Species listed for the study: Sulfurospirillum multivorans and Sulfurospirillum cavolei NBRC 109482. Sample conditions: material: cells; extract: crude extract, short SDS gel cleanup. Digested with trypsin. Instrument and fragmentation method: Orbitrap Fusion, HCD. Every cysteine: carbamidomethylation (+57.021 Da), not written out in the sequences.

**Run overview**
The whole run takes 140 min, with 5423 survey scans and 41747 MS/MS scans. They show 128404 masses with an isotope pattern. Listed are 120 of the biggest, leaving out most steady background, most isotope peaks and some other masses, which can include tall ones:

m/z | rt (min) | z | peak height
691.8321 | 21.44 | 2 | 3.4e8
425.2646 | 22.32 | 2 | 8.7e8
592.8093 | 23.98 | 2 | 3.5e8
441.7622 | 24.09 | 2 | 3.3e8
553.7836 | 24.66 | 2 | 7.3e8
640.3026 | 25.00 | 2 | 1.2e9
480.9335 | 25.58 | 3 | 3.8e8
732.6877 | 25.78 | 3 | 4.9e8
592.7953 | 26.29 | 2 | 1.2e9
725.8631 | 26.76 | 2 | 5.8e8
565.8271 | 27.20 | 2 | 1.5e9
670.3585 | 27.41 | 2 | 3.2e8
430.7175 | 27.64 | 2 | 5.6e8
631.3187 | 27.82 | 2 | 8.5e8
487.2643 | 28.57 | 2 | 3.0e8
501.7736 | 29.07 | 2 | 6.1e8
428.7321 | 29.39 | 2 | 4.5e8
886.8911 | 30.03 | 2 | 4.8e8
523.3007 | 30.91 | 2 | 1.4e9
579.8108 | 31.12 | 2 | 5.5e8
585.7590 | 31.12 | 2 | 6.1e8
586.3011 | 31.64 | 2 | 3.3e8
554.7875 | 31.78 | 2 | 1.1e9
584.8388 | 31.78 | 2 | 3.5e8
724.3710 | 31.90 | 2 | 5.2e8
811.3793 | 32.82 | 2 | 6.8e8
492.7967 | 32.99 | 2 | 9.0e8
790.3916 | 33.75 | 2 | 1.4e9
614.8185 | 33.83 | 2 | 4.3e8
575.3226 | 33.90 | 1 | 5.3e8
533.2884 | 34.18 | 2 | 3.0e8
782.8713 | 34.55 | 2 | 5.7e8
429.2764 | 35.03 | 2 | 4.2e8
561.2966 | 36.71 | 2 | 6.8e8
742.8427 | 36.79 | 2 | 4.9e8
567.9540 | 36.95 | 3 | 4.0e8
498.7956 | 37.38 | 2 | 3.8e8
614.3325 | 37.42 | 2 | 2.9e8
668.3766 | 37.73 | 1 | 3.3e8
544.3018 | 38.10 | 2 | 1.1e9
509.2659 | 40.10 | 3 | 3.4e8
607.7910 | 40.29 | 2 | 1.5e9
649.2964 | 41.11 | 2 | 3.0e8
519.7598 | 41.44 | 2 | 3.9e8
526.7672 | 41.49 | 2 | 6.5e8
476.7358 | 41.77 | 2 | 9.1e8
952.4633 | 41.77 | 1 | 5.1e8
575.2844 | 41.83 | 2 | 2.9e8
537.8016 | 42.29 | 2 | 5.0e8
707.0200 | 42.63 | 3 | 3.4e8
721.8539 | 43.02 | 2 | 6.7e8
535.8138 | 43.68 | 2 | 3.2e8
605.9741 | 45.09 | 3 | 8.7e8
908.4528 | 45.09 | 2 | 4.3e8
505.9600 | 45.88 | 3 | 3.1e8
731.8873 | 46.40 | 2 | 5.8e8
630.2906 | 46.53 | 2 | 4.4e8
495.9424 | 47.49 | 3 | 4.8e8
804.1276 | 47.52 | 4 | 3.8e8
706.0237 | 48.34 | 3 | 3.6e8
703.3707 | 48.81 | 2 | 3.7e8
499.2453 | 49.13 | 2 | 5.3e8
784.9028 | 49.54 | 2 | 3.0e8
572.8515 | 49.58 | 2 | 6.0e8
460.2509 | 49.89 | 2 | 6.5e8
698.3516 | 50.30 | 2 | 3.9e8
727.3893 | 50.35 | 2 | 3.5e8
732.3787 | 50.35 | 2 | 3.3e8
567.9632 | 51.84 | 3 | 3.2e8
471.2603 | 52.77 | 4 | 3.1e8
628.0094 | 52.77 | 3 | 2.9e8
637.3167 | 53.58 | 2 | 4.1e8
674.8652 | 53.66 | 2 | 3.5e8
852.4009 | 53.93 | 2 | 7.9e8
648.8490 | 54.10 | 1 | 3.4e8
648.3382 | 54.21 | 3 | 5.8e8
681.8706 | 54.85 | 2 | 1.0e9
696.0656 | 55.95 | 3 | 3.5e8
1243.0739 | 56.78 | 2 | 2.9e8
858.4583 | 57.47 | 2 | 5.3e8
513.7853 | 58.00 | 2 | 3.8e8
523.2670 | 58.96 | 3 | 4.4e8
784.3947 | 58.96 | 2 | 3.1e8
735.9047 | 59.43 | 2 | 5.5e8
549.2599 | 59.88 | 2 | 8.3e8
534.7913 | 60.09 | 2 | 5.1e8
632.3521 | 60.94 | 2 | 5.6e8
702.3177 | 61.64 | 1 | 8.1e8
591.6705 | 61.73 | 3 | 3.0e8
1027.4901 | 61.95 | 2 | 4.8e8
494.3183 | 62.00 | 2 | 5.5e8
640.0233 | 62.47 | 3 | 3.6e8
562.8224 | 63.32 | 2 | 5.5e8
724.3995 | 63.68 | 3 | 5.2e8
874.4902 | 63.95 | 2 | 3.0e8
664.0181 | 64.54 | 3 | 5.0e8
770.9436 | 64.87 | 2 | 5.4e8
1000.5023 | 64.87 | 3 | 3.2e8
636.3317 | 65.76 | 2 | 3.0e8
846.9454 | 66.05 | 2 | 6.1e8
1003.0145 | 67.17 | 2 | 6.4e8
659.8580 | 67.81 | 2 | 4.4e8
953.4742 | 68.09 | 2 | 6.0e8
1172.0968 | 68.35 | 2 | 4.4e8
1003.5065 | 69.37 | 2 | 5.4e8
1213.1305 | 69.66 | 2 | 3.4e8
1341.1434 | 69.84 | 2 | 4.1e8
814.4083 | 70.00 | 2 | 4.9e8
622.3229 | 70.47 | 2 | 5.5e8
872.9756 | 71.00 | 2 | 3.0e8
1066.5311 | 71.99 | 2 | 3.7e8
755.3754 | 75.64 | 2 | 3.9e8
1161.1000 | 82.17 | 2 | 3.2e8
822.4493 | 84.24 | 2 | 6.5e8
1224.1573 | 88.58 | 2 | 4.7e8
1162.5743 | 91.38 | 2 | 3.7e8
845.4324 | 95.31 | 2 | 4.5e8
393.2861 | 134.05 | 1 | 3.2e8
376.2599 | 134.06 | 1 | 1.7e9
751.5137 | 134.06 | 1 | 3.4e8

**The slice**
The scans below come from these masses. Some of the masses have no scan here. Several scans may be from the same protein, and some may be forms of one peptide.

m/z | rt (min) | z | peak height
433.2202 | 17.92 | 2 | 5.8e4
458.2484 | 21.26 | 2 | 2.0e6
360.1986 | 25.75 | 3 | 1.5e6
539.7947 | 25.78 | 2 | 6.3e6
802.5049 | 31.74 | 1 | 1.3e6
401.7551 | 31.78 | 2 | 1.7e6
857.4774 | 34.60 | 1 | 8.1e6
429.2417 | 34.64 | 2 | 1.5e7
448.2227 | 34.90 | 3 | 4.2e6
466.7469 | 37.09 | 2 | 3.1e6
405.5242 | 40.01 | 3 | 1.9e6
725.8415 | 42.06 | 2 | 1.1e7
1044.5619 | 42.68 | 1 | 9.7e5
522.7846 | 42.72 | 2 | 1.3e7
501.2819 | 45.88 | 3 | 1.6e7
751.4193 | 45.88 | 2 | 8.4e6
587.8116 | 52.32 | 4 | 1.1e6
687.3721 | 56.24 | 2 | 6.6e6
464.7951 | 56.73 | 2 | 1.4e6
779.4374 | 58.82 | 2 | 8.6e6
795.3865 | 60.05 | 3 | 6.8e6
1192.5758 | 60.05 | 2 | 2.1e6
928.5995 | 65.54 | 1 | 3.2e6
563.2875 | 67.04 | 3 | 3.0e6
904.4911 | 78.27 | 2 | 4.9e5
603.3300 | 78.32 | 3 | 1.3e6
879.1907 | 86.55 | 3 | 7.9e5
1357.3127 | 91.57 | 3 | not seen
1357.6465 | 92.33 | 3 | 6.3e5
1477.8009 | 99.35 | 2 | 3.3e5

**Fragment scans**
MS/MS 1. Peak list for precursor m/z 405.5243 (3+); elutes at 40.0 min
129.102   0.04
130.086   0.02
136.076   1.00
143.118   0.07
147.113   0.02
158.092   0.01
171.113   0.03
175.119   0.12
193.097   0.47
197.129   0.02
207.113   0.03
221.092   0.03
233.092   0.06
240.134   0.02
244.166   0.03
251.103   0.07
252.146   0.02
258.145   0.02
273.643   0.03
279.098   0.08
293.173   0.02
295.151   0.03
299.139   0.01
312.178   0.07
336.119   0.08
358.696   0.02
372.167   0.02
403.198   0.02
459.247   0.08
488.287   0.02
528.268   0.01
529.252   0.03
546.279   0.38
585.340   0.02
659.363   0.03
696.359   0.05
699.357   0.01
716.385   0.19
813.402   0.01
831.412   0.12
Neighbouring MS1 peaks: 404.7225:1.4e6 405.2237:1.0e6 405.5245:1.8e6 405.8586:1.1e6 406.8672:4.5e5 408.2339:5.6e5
Peptide call: GYYDGISFHR - 99%
Annotated peaks: immonium Y = 136.076; int(GI-CO) = 143.118; y1-NH3 = 158.092; int(GI) = 171.113; y1 = 175.119; a2 = 193.097; b2 = 221.092; int(GIS-H2O) = 240.134; int(YD-CO) = 251.103; int(GIS) = 258.145; y4²⁺ = 273.643; int(YD) = 279.098; y2-NH3 = 295.151; y2 = 312.178; int(YDG) = 336.119; y6²⁺ = 358.696; int(SFH) = 372.167; y3 = 459.247; y4-H2O = 528.268; y4-NH3 = 529.252; y4 = 546.279; y5 = 659.363; y6-NH3 = 699.357; y6 = 716.385; y7-H2O = 813.402; y7 = 831.412

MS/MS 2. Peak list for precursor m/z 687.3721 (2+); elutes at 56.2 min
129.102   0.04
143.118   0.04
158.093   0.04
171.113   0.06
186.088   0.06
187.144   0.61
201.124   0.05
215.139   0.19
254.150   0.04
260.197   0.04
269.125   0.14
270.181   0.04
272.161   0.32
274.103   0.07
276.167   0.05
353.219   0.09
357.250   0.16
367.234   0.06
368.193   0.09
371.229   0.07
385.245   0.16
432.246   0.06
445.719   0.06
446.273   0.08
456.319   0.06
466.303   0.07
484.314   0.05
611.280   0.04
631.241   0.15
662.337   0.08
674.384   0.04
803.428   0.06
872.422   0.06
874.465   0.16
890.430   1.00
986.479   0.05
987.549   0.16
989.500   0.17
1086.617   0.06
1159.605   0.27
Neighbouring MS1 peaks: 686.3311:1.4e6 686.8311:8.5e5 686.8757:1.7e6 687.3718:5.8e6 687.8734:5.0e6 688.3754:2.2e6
Peptide call: TIGLVPMTEGDLK - 99%
Annotated peaks: y1-H2O = 129.102; int(IG-CO) = 143.118; int(IG) = 171.113; a2 = 187.144; b2 = 215.139; b3-H2O = 254.150; y2 = 260.197; int(GLV) = 270.181; b3 = 272.161; a4 = 357.250; b4-H2O = 367.234; b4 = 385.245; y4 = 432.246; y8²⁺ = 445.719; a5 = 456.319; b5-H2O = 466.303; b5 = 484.314; int(PMTEGD) = 631.241; y6 = 662.337; y8-H2O = 872.422; y8 = 890.430; y9 = 989.500; y11 = 1159.605

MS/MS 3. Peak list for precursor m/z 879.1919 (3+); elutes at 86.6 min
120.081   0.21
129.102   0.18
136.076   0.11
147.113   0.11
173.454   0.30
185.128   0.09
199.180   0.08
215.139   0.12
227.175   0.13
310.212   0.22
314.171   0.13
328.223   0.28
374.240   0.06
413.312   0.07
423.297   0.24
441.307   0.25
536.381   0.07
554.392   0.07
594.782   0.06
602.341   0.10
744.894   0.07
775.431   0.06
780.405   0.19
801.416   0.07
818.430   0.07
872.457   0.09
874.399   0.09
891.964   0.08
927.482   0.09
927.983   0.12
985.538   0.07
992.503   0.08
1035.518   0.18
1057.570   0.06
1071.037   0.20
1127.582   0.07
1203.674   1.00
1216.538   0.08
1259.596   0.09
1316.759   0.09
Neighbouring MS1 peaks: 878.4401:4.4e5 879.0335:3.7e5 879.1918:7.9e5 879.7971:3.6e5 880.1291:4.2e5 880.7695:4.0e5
Peptide call: no reliable match

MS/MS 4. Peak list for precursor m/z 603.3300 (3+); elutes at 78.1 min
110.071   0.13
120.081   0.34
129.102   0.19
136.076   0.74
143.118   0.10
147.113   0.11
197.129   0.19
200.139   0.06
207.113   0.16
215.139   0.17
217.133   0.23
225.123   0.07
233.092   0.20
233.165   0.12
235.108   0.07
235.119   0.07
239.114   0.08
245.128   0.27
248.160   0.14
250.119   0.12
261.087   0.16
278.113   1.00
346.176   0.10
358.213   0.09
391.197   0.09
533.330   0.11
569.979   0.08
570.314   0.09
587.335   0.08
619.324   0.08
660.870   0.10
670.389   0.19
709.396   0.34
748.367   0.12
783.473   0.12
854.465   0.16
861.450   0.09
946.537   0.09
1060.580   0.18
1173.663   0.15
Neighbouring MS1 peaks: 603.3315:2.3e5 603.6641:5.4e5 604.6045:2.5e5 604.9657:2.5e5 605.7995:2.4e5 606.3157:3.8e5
Peptide call: YNLPFLNYIHATITK - 99%
Annotated peaks: immonium H = 110.071; immonium F = 120.081; y1-H2O = 129.102; immonium Y = 136.076; y1 = 147.113; int(TI-H2O) = 197.129; int(TI) = 215.139; int(PF-CO) = 217.133; int(PF) = 245.128; y2 = 248.160; a2 = 250.119; b2-NH3 = 261.087; b2 = 278.113; int(LPF) = 358.213; b3 = 391.197; y5 = 533.330; y10²⁺ = 587.335; y11²⁺ = 660.870; y6 = 670.389; y12²⁺ = 709.396; y7 = 783.473; y8 = 946.537; y9 = 1060.580; y10 = 1173.663

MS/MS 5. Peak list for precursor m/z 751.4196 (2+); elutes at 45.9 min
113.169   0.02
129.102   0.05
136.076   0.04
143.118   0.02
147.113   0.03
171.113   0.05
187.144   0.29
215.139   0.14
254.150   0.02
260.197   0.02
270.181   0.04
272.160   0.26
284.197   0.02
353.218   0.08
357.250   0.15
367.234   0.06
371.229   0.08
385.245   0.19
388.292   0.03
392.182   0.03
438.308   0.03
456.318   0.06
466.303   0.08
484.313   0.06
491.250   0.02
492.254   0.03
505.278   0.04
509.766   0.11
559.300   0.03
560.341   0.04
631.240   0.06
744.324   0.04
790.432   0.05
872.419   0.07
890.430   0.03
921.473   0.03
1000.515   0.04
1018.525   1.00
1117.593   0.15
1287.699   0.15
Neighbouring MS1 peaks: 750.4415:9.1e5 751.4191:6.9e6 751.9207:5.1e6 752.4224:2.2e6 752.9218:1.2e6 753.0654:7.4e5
Against scan 2, the neutral mass is about 128.09 Da heavier. Recurring here: that scan's b2, b3, b4 and b5. Moved by the same mass, divided by the ion's charge: that scan's y2 to 388.292 (y3 here), y4 to 560.341 (y5 here), y6 to 790.432 (y7 here), y8 to 1018.525 (y9 here), y8²⁺ to 509.766 (y9²⁺ here).
Peptide call: TIGLVPMTEGDLKK - 99%
Annotated peaks: y1-H2O = 129.102; int(IG-CO) = 143.118; y1 = 147.113; int(IG) = 171.113; a2 = 187.144; b2 = 215.139; b3-H2O = 254.150; int(GLV) = 270.181; b3 = 272.160; int(IGL) = 284.197; a4 = 357.250; b4-H2O = 367.234; b4 = 385.245; y3 = 388.292; a5 = 456.318; b5-H2O = 466.303; b5 = 484.313; y9²⁺ = 509.766; y10²⁺ = 559.300; y5 = 560.341; int(PMTEGD) = 631.240; y7 = 790.432; y8 = 921.473; y9-H2O = 1000.515; y9 = 1018.525; y10 = 1117.593; y12 = 1287.699

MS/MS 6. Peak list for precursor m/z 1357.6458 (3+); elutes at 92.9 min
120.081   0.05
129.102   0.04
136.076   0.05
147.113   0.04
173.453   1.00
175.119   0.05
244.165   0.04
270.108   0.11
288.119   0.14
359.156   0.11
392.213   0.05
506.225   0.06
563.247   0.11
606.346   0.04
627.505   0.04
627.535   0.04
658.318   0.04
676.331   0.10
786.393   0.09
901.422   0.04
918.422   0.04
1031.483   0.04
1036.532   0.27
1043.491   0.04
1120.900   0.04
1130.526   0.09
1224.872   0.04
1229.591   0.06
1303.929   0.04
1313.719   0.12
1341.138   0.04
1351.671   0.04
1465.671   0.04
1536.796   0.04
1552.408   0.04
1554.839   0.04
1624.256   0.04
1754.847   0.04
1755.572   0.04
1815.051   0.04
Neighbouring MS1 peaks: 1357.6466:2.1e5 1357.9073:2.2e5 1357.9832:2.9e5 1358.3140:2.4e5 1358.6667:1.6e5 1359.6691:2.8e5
Peptide call: DTAAFGIFGYSFLEENGDKINGASVDSVEPAFDTISSAK picked at isotope +1 - 60%; or DTAAFGIFGYSFLEENGDKIN[Deamidated]GASVDSVEPAFDTISSAK - 15%; or DTAAFGIFGYSFLEEN[Deamidated]GDKINGASVDSVEPAFDTISSAK - 15%
Deamidation and a 13C precursor both add about 1 Da.
Annotated peaks, assuming the first: immonium F = 120.081; y1-H2O = 129.102; immonium Y = 136.076; y1 = 147.113; b3-H2O = 270.108; b3 = 288.119; b4 = 359.156; y4 = 392.213; b5 = 506.225; b6 = 563.247; y6 = 606.346; b7-H2O = 658.318; b7 = 676.331; y10 = 1036.532; b10 = 1043.491; b11 = 1130.526; y13 = 1351.671; y31²⁺ = 1624.256

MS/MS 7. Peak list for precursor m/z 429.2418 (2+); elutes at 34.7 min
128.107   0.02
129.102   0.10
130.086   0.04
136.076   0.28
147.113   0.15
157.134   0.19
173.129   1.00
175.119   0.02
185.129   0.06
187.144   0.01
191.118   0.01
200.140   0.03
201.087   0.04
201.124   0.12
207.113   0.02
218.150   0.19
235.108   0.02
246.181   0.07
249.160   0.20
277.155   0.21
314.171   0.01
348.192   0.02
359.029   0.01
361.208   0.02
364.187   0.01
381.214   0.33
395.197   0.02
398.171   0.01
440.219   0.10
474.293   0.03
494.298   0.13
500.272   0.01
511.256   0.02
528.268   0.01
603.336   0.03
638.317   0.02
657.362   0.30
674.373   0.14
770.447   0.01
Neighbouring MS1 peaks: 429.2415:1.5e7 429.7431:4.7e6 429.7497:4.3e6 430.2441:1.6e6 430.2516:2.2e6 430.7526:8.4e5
Peptide call: SLYIYAK - 99%
Annotated peaks: y1-H2O = 129.102; y1-NH3 = 130.086; immonium Y = 136.076; y1 = 147.113; a2 = 173.129; y2-H2O = 200.140; b2 = 201.124; int(YA-CO) = 207.113; y2 = 218.150; int(YA) = 235.108; int(LY-CO) = 249.160; int(LY) = 277.155; int(IYA) = 348.192; b3 = 364.187; y3 = 381.214; int(YIY) = 440.219; y4 = 494.298; int(YIYA) = 511.256; y5 = 657.362; y6 = 770.447
Looks chimeric with: ALAELDVK (2+, m/z 429.75): b2 = 185.129; y2 = 246.181; y3 = 361.208; y4 = 474.293; y5 = 603.336; y6 = 674.373

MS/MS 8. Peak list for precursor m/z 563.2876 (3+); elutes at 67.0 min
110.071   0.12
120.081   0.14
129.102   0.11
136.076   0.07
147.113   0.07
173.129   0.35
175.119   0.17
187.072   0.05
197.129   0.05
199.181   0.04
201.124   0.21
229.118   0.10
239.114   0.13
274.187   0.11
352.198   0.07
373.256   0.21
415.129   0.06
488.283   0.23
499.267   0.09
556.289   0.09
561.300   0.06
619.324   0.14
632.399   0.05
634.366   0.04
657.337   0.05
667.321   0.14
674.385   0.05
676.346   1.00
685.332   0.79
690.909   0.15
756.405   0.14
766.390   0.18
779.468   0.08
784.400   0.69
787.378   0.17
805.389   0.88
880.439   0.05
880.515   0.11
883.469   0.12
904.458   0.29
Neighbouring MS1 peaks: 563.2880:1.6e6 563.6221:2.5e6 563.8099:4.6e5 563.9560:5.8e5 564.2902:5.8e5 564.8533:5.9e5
Peptide call: HTIFGEVVEGMDVVR - 99%
Annotated peaks: immonium H = 110.071; immonium F = 120.081; y1 = 175.119; int(GE) = 187.072; int(EV-CO) = 201.124; int(EV) = 229.118; b2 = 239.114; y2 = 274.187; b3 = 352.198; y3 = 373.256; y4 = 488.283; b4 = 499.267; b5 = 556.289; y5 = 619.324; a6 = 657.337; b6-H2O = 667.321; y6 = 676.346; b6 = 685.332; a7 = 756.405; b7-H2O = 766.390; b7 = 784.400; y7-H2O = 787.378; y7 = 805.389; b8 = 883.469; y8 = 904.458

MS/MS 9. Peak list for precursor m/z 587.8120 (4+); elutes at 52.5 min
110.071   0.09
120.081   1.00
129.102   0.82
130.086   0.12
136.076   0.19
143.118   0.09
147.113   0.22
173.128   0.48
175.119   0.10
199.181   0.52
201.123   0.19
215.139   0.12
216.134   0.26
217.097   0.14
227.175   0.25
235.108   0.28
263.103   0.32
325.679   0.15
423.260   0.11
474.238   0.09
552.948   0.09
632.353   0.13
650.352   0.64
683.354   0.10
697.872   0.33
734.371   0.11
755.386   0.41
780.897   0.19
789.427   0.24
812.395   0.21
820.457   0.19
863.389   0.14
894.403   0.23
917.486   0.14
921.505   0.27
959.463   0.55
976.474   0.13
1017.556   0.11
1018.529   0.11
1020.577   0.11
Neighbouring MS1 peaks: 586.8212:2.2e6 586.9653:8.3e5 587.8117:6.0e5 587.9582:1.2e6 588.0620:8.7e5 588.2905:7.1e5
Peptide call: LLLEGDREYIQTQSAYHALK - 90%
Annotated peaks: immonium H = 110.071; y1-H2O = 129.102; y1-NH3 = 130.086; immonium Y = 136.076; y1 = 147.113; a2 = 199.181; b2 = 227.175; y7 = 789.427; y8 = 917.486; y9 = 1018.529

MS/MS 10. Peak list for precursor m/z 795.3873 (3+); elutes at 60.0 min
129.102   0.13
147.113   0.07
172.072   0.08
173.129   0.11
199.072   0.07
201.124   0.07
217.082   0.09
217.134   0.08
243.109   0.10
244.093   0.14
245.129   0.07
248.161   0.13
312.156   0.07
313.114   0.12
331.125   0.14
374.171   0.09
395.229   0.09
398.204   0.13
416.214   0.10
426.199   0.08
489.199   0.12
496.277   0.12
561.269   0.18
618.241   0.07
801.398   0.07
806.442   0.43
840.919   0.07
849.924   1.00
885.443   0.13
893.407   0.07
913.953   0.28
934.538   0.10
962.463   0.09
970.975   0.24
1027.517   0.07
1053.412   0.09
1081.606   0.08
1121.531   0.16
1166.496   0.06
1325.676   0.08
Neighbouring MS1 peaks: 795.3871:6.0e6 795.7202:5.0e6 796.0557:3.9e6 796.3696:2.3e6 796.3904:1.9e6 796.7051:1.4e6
Peptide call: GGESLNGAPFEDEFKPNVTFTK - 99%
Annotated peaks: y1-H2O = 129.102; y1 = 147.113; int(NG) = 172.072; int(SL-CO) = 173.129; int(ES-H2O) = 199.072; int(SL) = 201.124; int(ES) = 217.082; int(PF-CO) = 217.134; int(NGA) = 243.109; b3 = 244.093; int(PF) = 245.129; y2 = 248.161; b4-H2O = 313.114; b4 = 331.125; int(PFE) = 374.171; y3 = 395.229; b5-H2O = 426.199; int(PFED) = 489.199; y4 = 496.277; int(PFEDE) = 618.241; y13²⁺ = 801.398; y7 = 806.442; y14-H2O²⁺ = 840.919; y14²⁺ = 849.924; y15²⁺ = 885.443; y16²⁺ = 913.953; y8 = 934.538; y17-NH3²⁺ = 962.463; y17²⁺ = 970.975; y18²⁺ = 1027.517; y9 = 1081.606; y11 = 1325.676

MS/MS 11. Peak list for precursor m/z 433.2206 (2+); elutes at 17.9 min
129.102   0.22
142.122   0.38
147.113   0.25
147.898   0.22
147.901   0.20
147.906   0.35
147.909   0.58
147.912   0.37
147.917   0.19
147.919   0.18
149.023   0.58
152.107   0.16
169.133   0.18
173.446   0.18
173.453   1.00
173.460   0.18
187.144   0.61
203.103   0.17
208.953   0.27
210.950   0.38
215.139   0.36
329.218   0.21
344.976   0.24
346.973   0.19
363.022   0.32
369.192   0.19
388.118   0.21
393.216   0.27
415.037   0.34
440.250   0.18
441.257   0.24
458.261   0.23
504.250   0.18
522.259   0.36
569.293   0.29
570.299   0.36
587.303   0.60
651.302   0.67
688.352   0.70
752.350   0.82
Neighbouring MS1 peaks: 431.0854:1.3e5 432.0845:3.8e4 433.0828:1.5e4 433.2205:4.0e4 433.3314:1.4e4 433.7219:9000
Peptide call: LTEEM[Oxidation]VK - 99%
Annotated peaks: y1-H2O = 129.102; y1 = 147.113; a2 = 187.144; b2 = 215.139; y3-CH4SO = 329.218; y3 = 393.216; y4-CH4SO = 458.261; y4-H2O = 504.250; y4 = 522.259; y5-CH4SO = 587.303; y5 = 651.302; y6-CH4SO = 688.352; y6 = 752.350

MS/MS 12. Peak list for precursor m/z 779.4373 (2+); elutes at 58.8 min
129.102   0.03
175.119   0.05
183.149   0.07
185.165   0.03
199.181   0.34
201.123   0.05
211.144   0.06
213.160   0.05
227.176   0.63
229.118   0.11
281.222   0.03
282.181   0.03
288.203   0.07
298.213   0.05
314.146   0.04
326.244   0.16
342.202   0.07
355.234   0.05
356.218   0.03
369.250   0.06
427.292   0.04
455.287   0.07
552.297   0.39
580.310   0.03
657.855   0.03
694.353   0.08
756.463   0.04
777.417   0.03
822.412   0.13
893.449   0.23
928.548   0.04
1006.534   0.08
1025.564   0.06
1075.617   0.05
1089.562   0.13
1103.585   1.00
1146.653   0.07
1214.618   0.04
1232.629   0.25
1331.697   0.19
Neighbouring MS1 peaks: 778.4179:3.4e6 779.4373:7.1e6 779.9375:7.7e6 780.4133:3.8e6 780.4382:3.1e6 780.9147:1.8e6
Peptide call: ILVEPLAQNYEIR - 99%
Annotated peaks: y1 = 175.119; int(PL-CO) = 183.149; int(LV-CO) = 185.165; a2 = 199.181; int(VE-CO) = 201.123; int(PL) = 211.144; int(LV) = 213.160; b2 = 227.176; int(VE) = 229.118; int(PLA) = 282.181; y2 = 288.203; int(AQN) = 314.146; b3 = 326.244; int(LVE) = 342.202; a4 = 427.292; b4 = 455.287; y9²⁺ = 552.297; y4 = 580.310; y5 = 694.353; y6 = 822.412; y7 = 893.449; y8 = 1006.534; y9 = 1103.585; y10-H2O = 1214.618; y10 = 1232.629; y11 = 1331.697

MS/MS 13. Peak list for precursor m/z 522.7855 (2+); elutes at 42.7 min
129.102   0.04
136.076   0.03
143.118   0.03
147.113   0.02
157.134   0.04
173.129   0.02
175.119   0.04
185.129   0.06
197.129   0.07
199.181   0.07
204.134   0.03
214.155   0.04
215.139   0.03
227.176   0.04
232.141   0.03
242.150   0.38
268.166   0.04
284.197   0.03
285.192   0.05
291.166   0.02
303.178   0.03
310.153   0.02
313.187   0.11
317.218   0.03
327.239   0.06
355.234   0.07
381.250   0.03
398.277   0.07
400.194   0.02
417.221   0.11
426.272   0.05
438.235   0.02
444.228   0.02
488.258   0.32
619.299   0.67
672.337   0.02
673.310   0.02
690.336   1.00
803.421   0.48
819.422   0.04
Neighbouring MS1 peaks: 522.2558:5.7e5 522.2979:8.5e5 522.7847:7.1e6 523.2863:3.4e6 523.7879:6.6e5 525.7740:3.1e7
Peptide call: AGILAMANAGR - 99%
Annotated peaks: int(LA-CO) = 157.134; y1 = 175.119; int(LA) = 185.129; int(IL-CO) = 199.181; a3 = 214.155; int(IL) = 227.176; y2 = 232.141; b3 = 242.150; int(GIL) = 284.197; y3 = 303.178; y6²⁺ = 310.153; a4 = 327.239; b4 = 355.234; a5 = 398.277; y4-NH3 = 400.194; y4 = 417.221; b5 = 426.272; y5 = 488.258; y6 = 619.299; y7-NH3 = 673.310; y7 = 690.336; y8 = 803.421

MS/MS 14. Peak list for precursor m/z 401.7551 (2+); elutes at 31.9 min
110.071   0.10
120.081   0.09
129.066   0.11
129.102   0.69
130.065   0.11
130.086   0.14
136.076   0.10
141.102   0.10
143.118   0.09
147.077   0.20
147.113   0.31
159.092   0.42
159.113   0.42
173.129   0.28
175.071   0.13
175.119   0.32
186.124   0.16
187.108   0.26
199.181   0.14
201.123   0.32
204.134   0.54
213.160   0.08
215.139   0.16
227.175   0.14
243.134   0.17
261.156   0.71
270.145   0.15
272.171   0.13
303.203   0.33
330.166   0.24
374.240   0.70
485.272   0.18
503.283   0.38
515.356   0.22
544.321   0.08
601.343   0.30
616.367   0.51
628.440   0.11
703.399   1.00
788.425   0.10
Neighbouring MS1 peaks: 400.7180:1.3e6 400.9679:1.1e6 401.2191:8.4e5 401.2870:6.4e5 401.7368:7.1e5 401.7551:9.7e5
Peptide call: SSLIVVGK - 99%
Annotated peaks: y1-H2O = 129.102; y1-NH3 = 130.086; a2 = 147.077; y1 = 147.113; b2 = 175.071; y2-H2O = 186.124; y2-NH3 = 187.108; y2 = 204.134; b3-H2O = 270.145; y3 = 303.203; y5 = 515.356; y6 = 628.440

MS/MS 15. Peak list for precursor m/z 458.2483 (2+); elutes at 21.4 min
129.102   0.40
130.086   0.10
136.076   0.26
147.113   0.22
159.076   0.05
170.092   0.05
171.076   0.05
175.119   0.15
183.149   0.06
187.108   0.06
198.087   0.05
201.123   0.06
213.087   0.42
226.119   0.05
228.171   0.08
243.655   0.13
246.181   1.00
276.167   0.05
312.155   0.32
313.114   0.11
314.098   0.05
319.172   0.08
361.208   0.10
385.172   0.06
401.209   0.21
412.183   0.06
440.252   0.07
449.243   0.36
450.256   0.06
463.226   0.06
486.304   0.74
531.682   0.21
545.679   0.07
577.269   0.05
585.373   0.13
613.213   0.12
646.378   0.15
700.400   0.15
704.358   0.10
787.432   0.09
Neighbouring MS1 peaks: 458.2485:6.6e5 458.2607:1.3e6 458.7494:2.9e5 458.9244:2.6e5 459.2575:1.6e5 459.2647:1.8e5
Peptide call: QSDVPITR - 99%
Annotated peaks: y1 = 175.119; b2-H2O = 198.087; y4²⁺ = 243.655; y2 = 276.167; int(DVP) = 312.155; b3-H2O = 313.114; b3-NH3 = 314.098; b4-H2O = 412.183; p-H2O²⁺ = 449.243; y4 = 486.304; y5 = 585.373; y6 = 700.400; y7 = 787.432

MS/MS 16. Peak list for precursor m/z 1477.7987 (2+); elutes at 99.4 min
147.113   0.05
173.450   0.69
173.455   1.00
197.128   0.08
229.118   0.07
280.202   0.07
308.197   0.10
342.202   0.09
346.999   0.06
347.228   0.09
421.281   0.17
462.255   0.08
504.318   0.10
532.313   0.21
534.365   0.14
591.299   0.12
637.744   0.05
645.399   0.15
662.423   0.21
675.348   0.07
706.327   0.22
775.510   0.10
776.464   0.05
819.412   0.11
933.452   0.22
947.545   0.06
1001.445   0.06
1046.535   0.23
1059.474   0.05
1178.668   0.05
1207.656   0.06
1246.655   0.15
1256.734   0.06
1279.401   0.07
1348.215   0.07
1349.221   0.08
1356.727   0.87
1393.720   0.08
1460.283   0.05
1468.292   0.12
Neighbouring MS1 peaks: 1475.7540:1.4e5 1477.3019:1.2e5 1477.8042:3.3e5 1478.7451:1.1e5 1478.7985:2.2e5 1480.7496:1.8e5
Peptide call: QLPPLLIQNSNASALFSIINIDEDSLK picked at isotope +1 - 98%
Annotated peaks: y1 = 147.113; int(ID) = 229.118; int(LPP) = 308.197; y3 = 347.228; int(LPPL) = 421.281; y4 = 462.255; b5-NH3 = 532.313; int(PPLLI) = 534.365; y5 = 591.299; b6-NH3 = 645.399; b6 = 662.423; y6 = 706.327; b7 = 775.510; y7 = 819.412; y8 = 933.452; y9 = 1046.535; y11 = 1246.655; y25-NH3²⁺ = 1348.215; y25²⁺ = 1356.727; y12 = 1393.720; p-H2O²⁺ = 1468.292

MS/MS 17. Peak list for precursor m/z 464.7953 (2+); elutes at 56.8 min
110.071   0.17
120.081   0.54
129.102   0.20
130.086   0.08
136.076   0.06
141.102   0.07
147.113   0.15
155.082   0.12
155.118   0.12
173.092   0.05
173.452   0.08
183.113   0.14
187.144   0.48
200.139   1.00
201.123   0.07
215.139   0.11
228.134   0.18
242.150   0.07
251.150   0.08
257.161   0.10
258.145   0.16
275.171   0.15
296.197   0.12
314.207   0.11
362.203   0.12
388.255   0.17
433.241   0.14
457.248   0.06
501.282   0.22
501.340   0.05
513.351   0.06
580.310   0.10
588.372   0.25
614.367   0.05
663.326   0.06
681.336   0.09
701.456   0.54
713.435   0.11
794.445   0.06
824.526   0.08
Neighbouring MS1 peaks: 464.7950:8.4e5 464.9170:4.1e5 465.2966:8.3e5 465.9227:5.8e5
Peptide call: NILSILQK - 99%
Annotated peaks: y1-H2O = 129.102; y1-NH3 = 130.086; y1 = 147.113; int(LS-H2O) = 183.113; a2 = 200.139; int(LS) = 201.123; b2 = 228.134; int(LQ) = 242.150; y2-H2O = 257.161; y2-NH3 = 258.145; y2 = 275.171; int(ILS-H2O) = 296.197; int(ILS) = 314.207; y3 = 388.255; y4 = 501.340; y5 = 588.372; y6 = 701.456

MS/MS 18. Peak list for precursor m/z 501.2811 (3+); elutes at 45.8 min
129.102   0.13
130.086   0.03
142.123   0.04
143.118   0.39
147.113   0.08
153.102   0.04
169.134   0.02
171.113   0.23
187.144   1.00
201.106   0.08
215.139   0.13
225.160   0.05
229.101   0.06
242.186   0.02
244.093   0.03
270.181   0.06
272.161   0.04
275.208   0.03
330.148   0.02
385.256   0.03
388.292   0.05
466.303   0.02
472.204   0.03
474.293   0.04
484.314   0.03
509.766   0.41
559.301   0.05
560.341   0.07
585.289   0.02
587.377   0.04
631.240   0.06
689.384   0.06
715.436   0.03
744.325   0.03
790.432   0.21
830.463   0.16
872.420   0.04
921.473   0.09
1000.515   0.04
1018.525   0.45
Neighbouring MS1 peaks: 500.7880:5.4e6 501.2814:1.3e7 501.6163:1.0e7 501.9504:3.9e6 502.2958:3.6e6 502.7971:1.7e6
The same neutral mass as scan 5, in a different charge state and at about the same time. Shared peaks include scan 5's y1, y3, y5, y7, y8, y9, y9²⁺ and y10²⁺.
Peptide call: TIGLVPMTEGDLKK - 99%
Annotated peaks: y1-H2O = 129.102; y1-NH3 = 130.086; y1 = 147.113; a2 = 187.144; int(PM-CO) = 201.106; b2 = 215.139; int(PM) = 229.101; int(LK) = 242.186; int(GLV) = 270.181; b3 = 272.161; y2 = 275.208; int(PMT) = 330.148; y3 = 388.292; b5-H2O = 466.303; b5 = 484.314; y9²⁺ = 509.766; y10²⁺ = 559.301; y5 = 560.341; int(PMTEGD) = 631.240; y6 = 689.384; y7 = 790.432; y8 = 921.473; y9-H2O = 1000.515; y9 = 1018.525
Looks chimeric with: GIDQIDLVK (2+, m/z 500.79): b2 = 171.113; y4 = 474.293; y5 = 587.377; y6 = 715.436; y7 = 830.463

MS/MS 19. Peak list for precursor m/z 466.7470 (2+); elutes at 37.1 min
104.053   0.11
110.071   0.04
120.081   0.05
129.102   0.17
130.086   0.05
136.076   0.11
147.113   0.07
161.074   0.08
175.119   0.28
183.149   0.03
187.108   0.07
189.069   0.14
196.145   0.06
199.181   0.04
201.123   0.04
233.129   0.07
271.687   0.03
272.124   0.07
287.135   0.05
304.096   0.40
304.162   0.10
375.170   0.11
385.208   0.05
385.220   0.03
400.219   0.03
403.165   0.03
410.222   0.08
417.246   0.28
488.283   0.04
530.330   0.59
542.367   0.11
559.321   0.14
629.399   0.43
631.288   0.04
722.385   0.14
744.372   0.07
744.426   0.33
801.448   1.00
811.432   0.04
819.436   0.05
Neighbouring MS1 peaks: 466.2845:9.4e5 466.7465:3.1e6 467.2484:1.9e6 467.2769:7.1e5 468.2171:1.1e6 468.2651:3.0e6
Peptide call: MGDVLIER - 99%
Annotated peaks: immonium M = 104.053; a2 = 161.074; y1 = 175.119; b2 = 189.069; int(GDV) = 272.124; y2-NH3 = 287.135; b3 = 304.096; y2 = 304.162; a4 = 375.170; int(GDVL) = 385.208; y3-NH3 = 400.219; b4 = 403.165; y3 = 417.246; y4 = 530.330; y5 = 629.399; y6 = 744.426; y7 = 801.448

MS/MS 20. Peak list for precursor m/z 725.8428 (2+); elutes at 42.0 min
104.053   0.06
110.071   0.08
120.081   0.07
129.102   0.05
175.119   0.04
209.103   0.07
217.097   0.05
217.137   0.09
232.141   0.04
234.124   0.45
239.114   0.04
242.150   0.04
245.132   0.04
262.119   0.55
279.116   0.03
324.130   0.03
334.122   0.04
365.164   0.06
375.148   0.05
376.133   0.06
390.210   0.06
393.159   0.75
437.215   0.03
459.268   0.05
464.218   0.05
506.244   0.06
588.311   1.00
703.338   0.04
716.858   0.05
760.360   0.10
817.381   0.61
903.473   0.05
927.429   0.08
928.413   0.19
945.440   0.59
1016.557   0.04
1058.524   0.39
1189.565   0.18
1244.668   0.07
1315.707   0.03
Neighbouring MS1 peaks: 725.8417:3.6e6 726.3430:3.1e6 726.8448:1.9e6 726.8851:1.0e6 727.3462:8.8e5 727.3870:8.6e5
Peptide call: NFMIQGGDPTGTGR - 99%
Annotated peaks: immonium M = 104.053; immonium F = 120.081; y1 = 175.119; int(MI-CO) = 217.137; y2 = 232.141; a2 = 234.124; int(IQ) = 242.150; int(MI) = 245.132; b2 = 262.119; int(FM) = 279.116; a3 = 365.164; b3-H2O = 375.148; b3-NH3 = 376.133; y4 = 390.210; b3 = 393.159; y10-H2O²⁺ = 464.218; b4 = 506.244; y6 = 588.311; y7 = 703.338; y8 = 760.360; y9 = 817.381; y10-H2O = 927.429; y10-NH3 = 928.413; y10 = 945.440; y11 = 1058.524; y12 = 1189.565

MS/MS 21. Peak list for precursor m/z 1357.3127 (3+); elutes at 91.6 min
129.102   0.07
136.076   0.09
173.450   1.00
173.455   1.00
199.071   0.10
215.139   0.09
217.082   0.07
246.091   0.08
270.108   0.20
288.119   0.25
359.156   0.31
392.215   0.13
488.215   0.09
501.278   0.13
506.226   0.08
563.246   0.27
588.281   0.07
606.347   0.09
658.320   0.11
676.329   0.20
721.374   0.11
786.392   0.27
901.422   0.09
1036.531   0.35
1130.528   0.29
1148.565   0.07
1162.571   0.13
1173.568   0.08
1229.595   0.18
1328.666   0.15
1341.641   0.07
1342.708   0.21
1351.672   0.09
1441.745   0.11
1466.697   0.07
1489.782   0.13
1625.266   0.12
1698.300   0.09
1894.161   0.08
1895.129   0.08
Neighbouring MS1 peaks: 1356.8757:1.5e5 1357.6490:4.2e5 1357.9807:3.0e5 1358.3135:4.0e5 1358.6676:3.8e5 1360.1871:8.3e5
Peptide call: DTAAFGIFGYSFLEENGDKINGASVDSVEPAFDTISSAK - 90%
Annotated peaks: y1-H2O = 129.102; immonium Y = 136.076; b2-H2O = 199.071; int(TI) = 215.139; b2 = 217.082; b3-H2O = 270.108; b3 = 288.119; b4 = 359.156; y4 = 392.215; b5-H2O = 488.215; b5 = 506.226; b6 = 563.246; y6 = 606.347; b7-H2O = 658.320; b7 = 676.329; y7 = 721.374; y10 = 1036.531; y13 = 1351.672; y14 = 1466.697

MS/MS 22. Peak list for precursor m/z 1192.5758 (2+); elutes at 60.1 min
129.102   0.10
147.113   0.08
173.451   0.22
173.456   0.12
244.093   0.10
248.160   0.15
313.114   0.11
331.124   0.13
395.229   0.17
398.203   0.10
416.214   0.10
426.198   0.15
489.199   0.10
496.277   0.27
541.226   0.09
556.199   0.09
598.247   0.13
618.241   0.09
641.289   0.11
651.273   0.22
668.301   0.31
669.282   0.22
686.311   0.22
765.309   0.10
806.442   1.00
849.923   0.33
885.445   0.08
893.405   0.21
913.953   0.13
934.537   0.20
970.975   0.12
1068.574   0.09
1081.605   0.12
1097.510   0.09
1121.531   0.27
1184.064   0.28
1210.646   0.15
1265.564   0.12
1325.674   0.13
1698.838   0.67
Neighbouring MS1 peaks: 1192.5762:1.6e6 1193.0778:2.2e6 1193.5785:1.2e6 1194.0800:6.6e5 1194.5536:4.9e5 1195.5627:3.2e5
Same neutral mass as scan 10, in a different charge state and at about the same time. Recurring here: scan 10's y7, y8, y9, y11, y14²⁺, y15²⁺, y16²⁺ and y17²⁺.
Peptide call: GGESLNGAPFEDEFKPNVTFTK - 99%
Annotated peaks: y1-H2O = 129.102; y1 = 147.113; b3 = 244.093; y2 = 248.160; b4-H2O = 313.114; b4 = 331.124; y3 = 395.229; b5-H2O = 426.198; int(PFED) = 489.199; y4 = 496.277; b6-NH3 = 541.226; b7-NH3 = 598.247; int(PFEDE) = 618.241; b8-H2O = 668.301; b8-NH3 = 669.282; b8 = 686.311; int(PFEDEF) = 765.309; y7 = 806.442; y14²⁺ = 849.923; y15²⁺ = 885.445; y16²⁺ = 913.953; y8 = 934.537; y17²⁺ = 970.975; y9 = 1081.605; p-NH3²⁺ = 1184.064; y10 = 1210.646; y11 = 1325.674; y14 = 1698.838

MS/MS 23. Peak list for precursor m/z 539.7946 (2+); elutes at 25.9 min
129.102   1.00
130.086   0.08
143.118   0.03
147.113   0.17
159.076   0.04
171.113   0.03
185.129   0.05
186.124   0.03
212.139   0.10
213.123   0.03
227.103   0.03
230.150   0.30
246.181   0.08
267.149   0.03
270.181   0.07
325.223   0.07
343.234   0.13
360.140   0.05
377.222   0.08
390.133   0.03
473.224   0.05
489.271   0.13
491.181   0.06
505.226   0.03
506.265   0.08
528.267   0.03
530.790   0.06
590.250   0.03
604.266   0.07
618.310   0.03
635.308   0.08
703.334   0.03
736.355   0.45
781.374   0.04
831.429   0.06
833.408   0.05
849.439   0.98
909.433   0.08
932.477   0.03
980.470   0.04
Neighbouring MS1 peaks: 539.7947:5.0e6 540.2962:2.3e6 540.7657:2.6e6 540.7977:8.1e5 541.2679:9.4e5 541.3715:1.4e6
Peptide call: TKLTEEMVK - 99%
Annotated peaks: y1-H2O = 129.102; y1-NH3 = 130.086; y1 = 147.113; b2-H2O = 212.139; b2-NH3 = 213.123; b2 = 230.150; y2 = 246.181; b3-H2O = 325.223; b3 = 343.234; int(TEE) = 360.140; y3 = 377.222; int(EEM) = 390.133; int(LTEE) = 473.224; y8²⁺ = 489.271; int(TEEM) = 491.181; y4 = 506.265; p-H2O²⁺ = 530.790; y5 = 635.308; y6 = 736.355; y7-H2O = 831.429; b7 = 833.408; y7 = 849.439; b8 = 932.477

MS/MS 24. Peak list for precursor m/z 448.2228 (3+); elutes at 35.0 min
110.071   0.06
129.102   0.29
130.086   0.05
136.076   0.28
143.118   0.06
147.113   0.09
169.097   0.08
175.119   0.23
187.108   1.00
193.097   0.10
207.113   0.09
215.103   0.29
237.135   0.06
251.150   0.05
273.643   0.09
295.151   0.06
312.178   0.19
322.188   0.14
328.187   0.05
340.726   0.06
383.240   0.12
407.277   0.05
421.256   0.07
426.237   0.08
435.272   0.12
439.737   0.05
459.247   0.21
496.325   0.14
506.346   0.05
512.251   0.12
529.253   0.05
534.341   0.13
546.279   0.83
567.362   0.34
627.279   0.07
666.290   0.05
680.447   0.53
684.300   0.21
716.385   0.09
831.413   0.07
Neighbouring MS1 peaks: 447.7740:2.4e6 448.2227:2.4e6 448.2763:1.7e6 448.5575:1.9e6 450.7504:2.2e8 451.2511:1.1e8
Compared with scan 1, this peptide measures about 128.10 Da heavier. Recurring here: scan 1's y1, y2, y3, y4, y4²⁺, y6 and y7.
Peptide call: KGYYDGISFHR - 99%
Annotated peaks: immonium H = 110.071; immonium Y = 136.076; b2-NH3 = 169.097; y1 = 175.119; y4²⁺ = 273.643; y2-NH3 = 295.151; y2 = 312.178; y3 = 459.247; b4 = 512.251; y4-NH3 = 529.253; y4 = 546.279; b5 = 627.279; b6-H2O = 666.290; b6 = 684.300; y6 = 716.385; y7 = 831.413
Looks chimeric with: DVLALHVK (2+, m/z 447.77): y1 = 147.113; b2 = 215.103; b3 = 328.187; y3 = 383.240; y4 = 496.325; y5 = 567.362; y6 = 680.447

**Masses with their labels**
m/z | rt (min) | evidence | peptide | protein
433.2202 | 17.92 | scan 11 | LTEEM[Oxidation]VK | pstS
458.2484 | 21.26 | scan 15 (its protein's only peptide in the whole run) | QSDVPITR | ABC transporter, permease (A0AA86ANK0) (rests on one peptide)
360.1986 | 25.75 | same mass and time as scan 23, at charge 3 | TKLTEEMVK | pstS
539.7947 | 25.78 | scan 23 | TKLTEEMVK | pstS
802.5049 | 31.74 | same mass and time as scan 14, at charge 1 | SSLIVVGK | Competence/damage-inducible protein CinA family (A0AA86ALY7)
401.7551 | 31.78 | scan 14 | SSLIVVGK | Competence/damage-inducible protein CinA family (A0AA86ALY7)
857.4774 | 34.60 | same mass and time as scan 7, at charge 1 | SLYIYAK | pstS
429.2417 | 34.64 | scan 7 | SLYIYAK | pstS
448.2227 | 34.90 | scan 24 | KGYYDGISFHR | Peptidyl-prolyl cis-trans isomerase (A0AA86DX08)
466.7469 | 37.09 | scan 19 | MGDVLIER | Competence/damage-inducible protein CinA family (A0AA86ALY7)
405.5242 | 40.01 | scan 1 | GYYDGISFHR | Peptidyl-prolyl cis-trans isomerase (A0AA86DX08)
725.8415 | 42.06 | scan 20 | NFMIQGGDPTGTGR | Peptidyl-prolyl cis-trans isomerase (A0AA86DX08)
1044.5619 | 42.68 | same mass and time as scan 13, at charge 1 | AGILAMANAGR | Peptidyl-prolyl cis-trans isomerase (A0AA86DX08)
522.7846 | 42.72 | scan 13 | AGILAMANAGR | Peptidyl-prolyl cis-trans isomerase (A0AA86DX08)
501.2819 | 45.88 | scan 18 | TIGLVPMTEGDLKK | pstS
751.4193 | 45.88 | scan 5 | TIGLVPMTEGDLKK | pstS
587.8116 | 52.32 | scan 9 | LLLEGDREYIQTQSAYHALK | Competence/damage-inducible protein CinA family (A0AA86ALY7)
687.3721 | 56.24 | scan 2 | TIGLVPMTEGDLK | pstS
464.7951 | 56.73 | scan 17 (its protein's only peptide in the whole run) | NILSILQK | dgt (rests on one peptide)
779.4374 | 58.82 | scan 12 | ILVEPLAQNYEIR | Competence/damage-inducible protein CinA family (A0AA86ALY7)
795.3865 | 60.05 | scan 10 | GGESLNGAPFEDEFKPNVTFTK | Peptidyl-prolyl cis-trans isomerase (A0AA86DX08)
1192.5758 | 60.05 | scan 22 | GGESLNGAPFEDEFKPNVTFTK | Peptidyl-prolyl cis-trans isomerase (A0AA86DX08)
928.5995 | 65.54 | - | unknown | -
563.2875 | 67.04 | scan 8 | HTIFGEVVEGMDVVR | Peptidyl-prolyl cis-trans isomerase (A0AA86DX08)
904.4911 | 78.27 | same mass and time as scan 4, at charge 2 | YNLPFLNYIHATITK | Competence/damage-inducible protein CinA family (A0AA86ALY7)
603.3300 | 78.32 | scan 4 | YNLPFLNYIHATITK | Competence/damage-inducible protein CinA family (A0AA86ALY7)
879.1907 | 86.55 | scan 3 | unknown | -
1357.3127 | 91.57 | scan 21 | DTAAFGIFGYSFLEENGDKINGASVDSVEPAFDTISSAK | pstS
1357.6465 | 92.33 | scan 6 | DTAAFGIFGYSFLEENGDKINGASVDSVEPAFDTISSAK picked at isotope +1 (uncertain) | pstS
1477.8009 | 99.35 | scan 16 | QLPPLLIQNSNASALFSIINIDEDSLK picked at isotope +1 | Competence/damage-inducible protein CinA family (A0AA86ALY7)

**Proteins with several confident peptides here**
- Scans 1, 8, 10, 13, 20, 22 and 24: 6 peptides of Peptidyl-prolyl cis-trans isomerase (SMUL_0171, A0AA86DX08). These scans cover residues 52-62, 66-112 and 133-147 of its 172 residues.
- Scans 2, 5, 6, 7, 11, 18, 21 and 23: 6 peptides of Phosphate ABC transporter, periplasmic phosphate-binding protein PstS (pstS, A0AA86AQI7). These scans cover residues 229-267, 273-279, 310-323 and 332-340 of its 346 residues.
- Scans 4, 9, 12, 14, 16 and 19: 6 peptides of Competence/damage-inducible protein CinA family (SMUL_0652, A0AA86ALY7). These scans cover residues 3-10, 14-28, 123-162 and 325-352 of its 369 residues.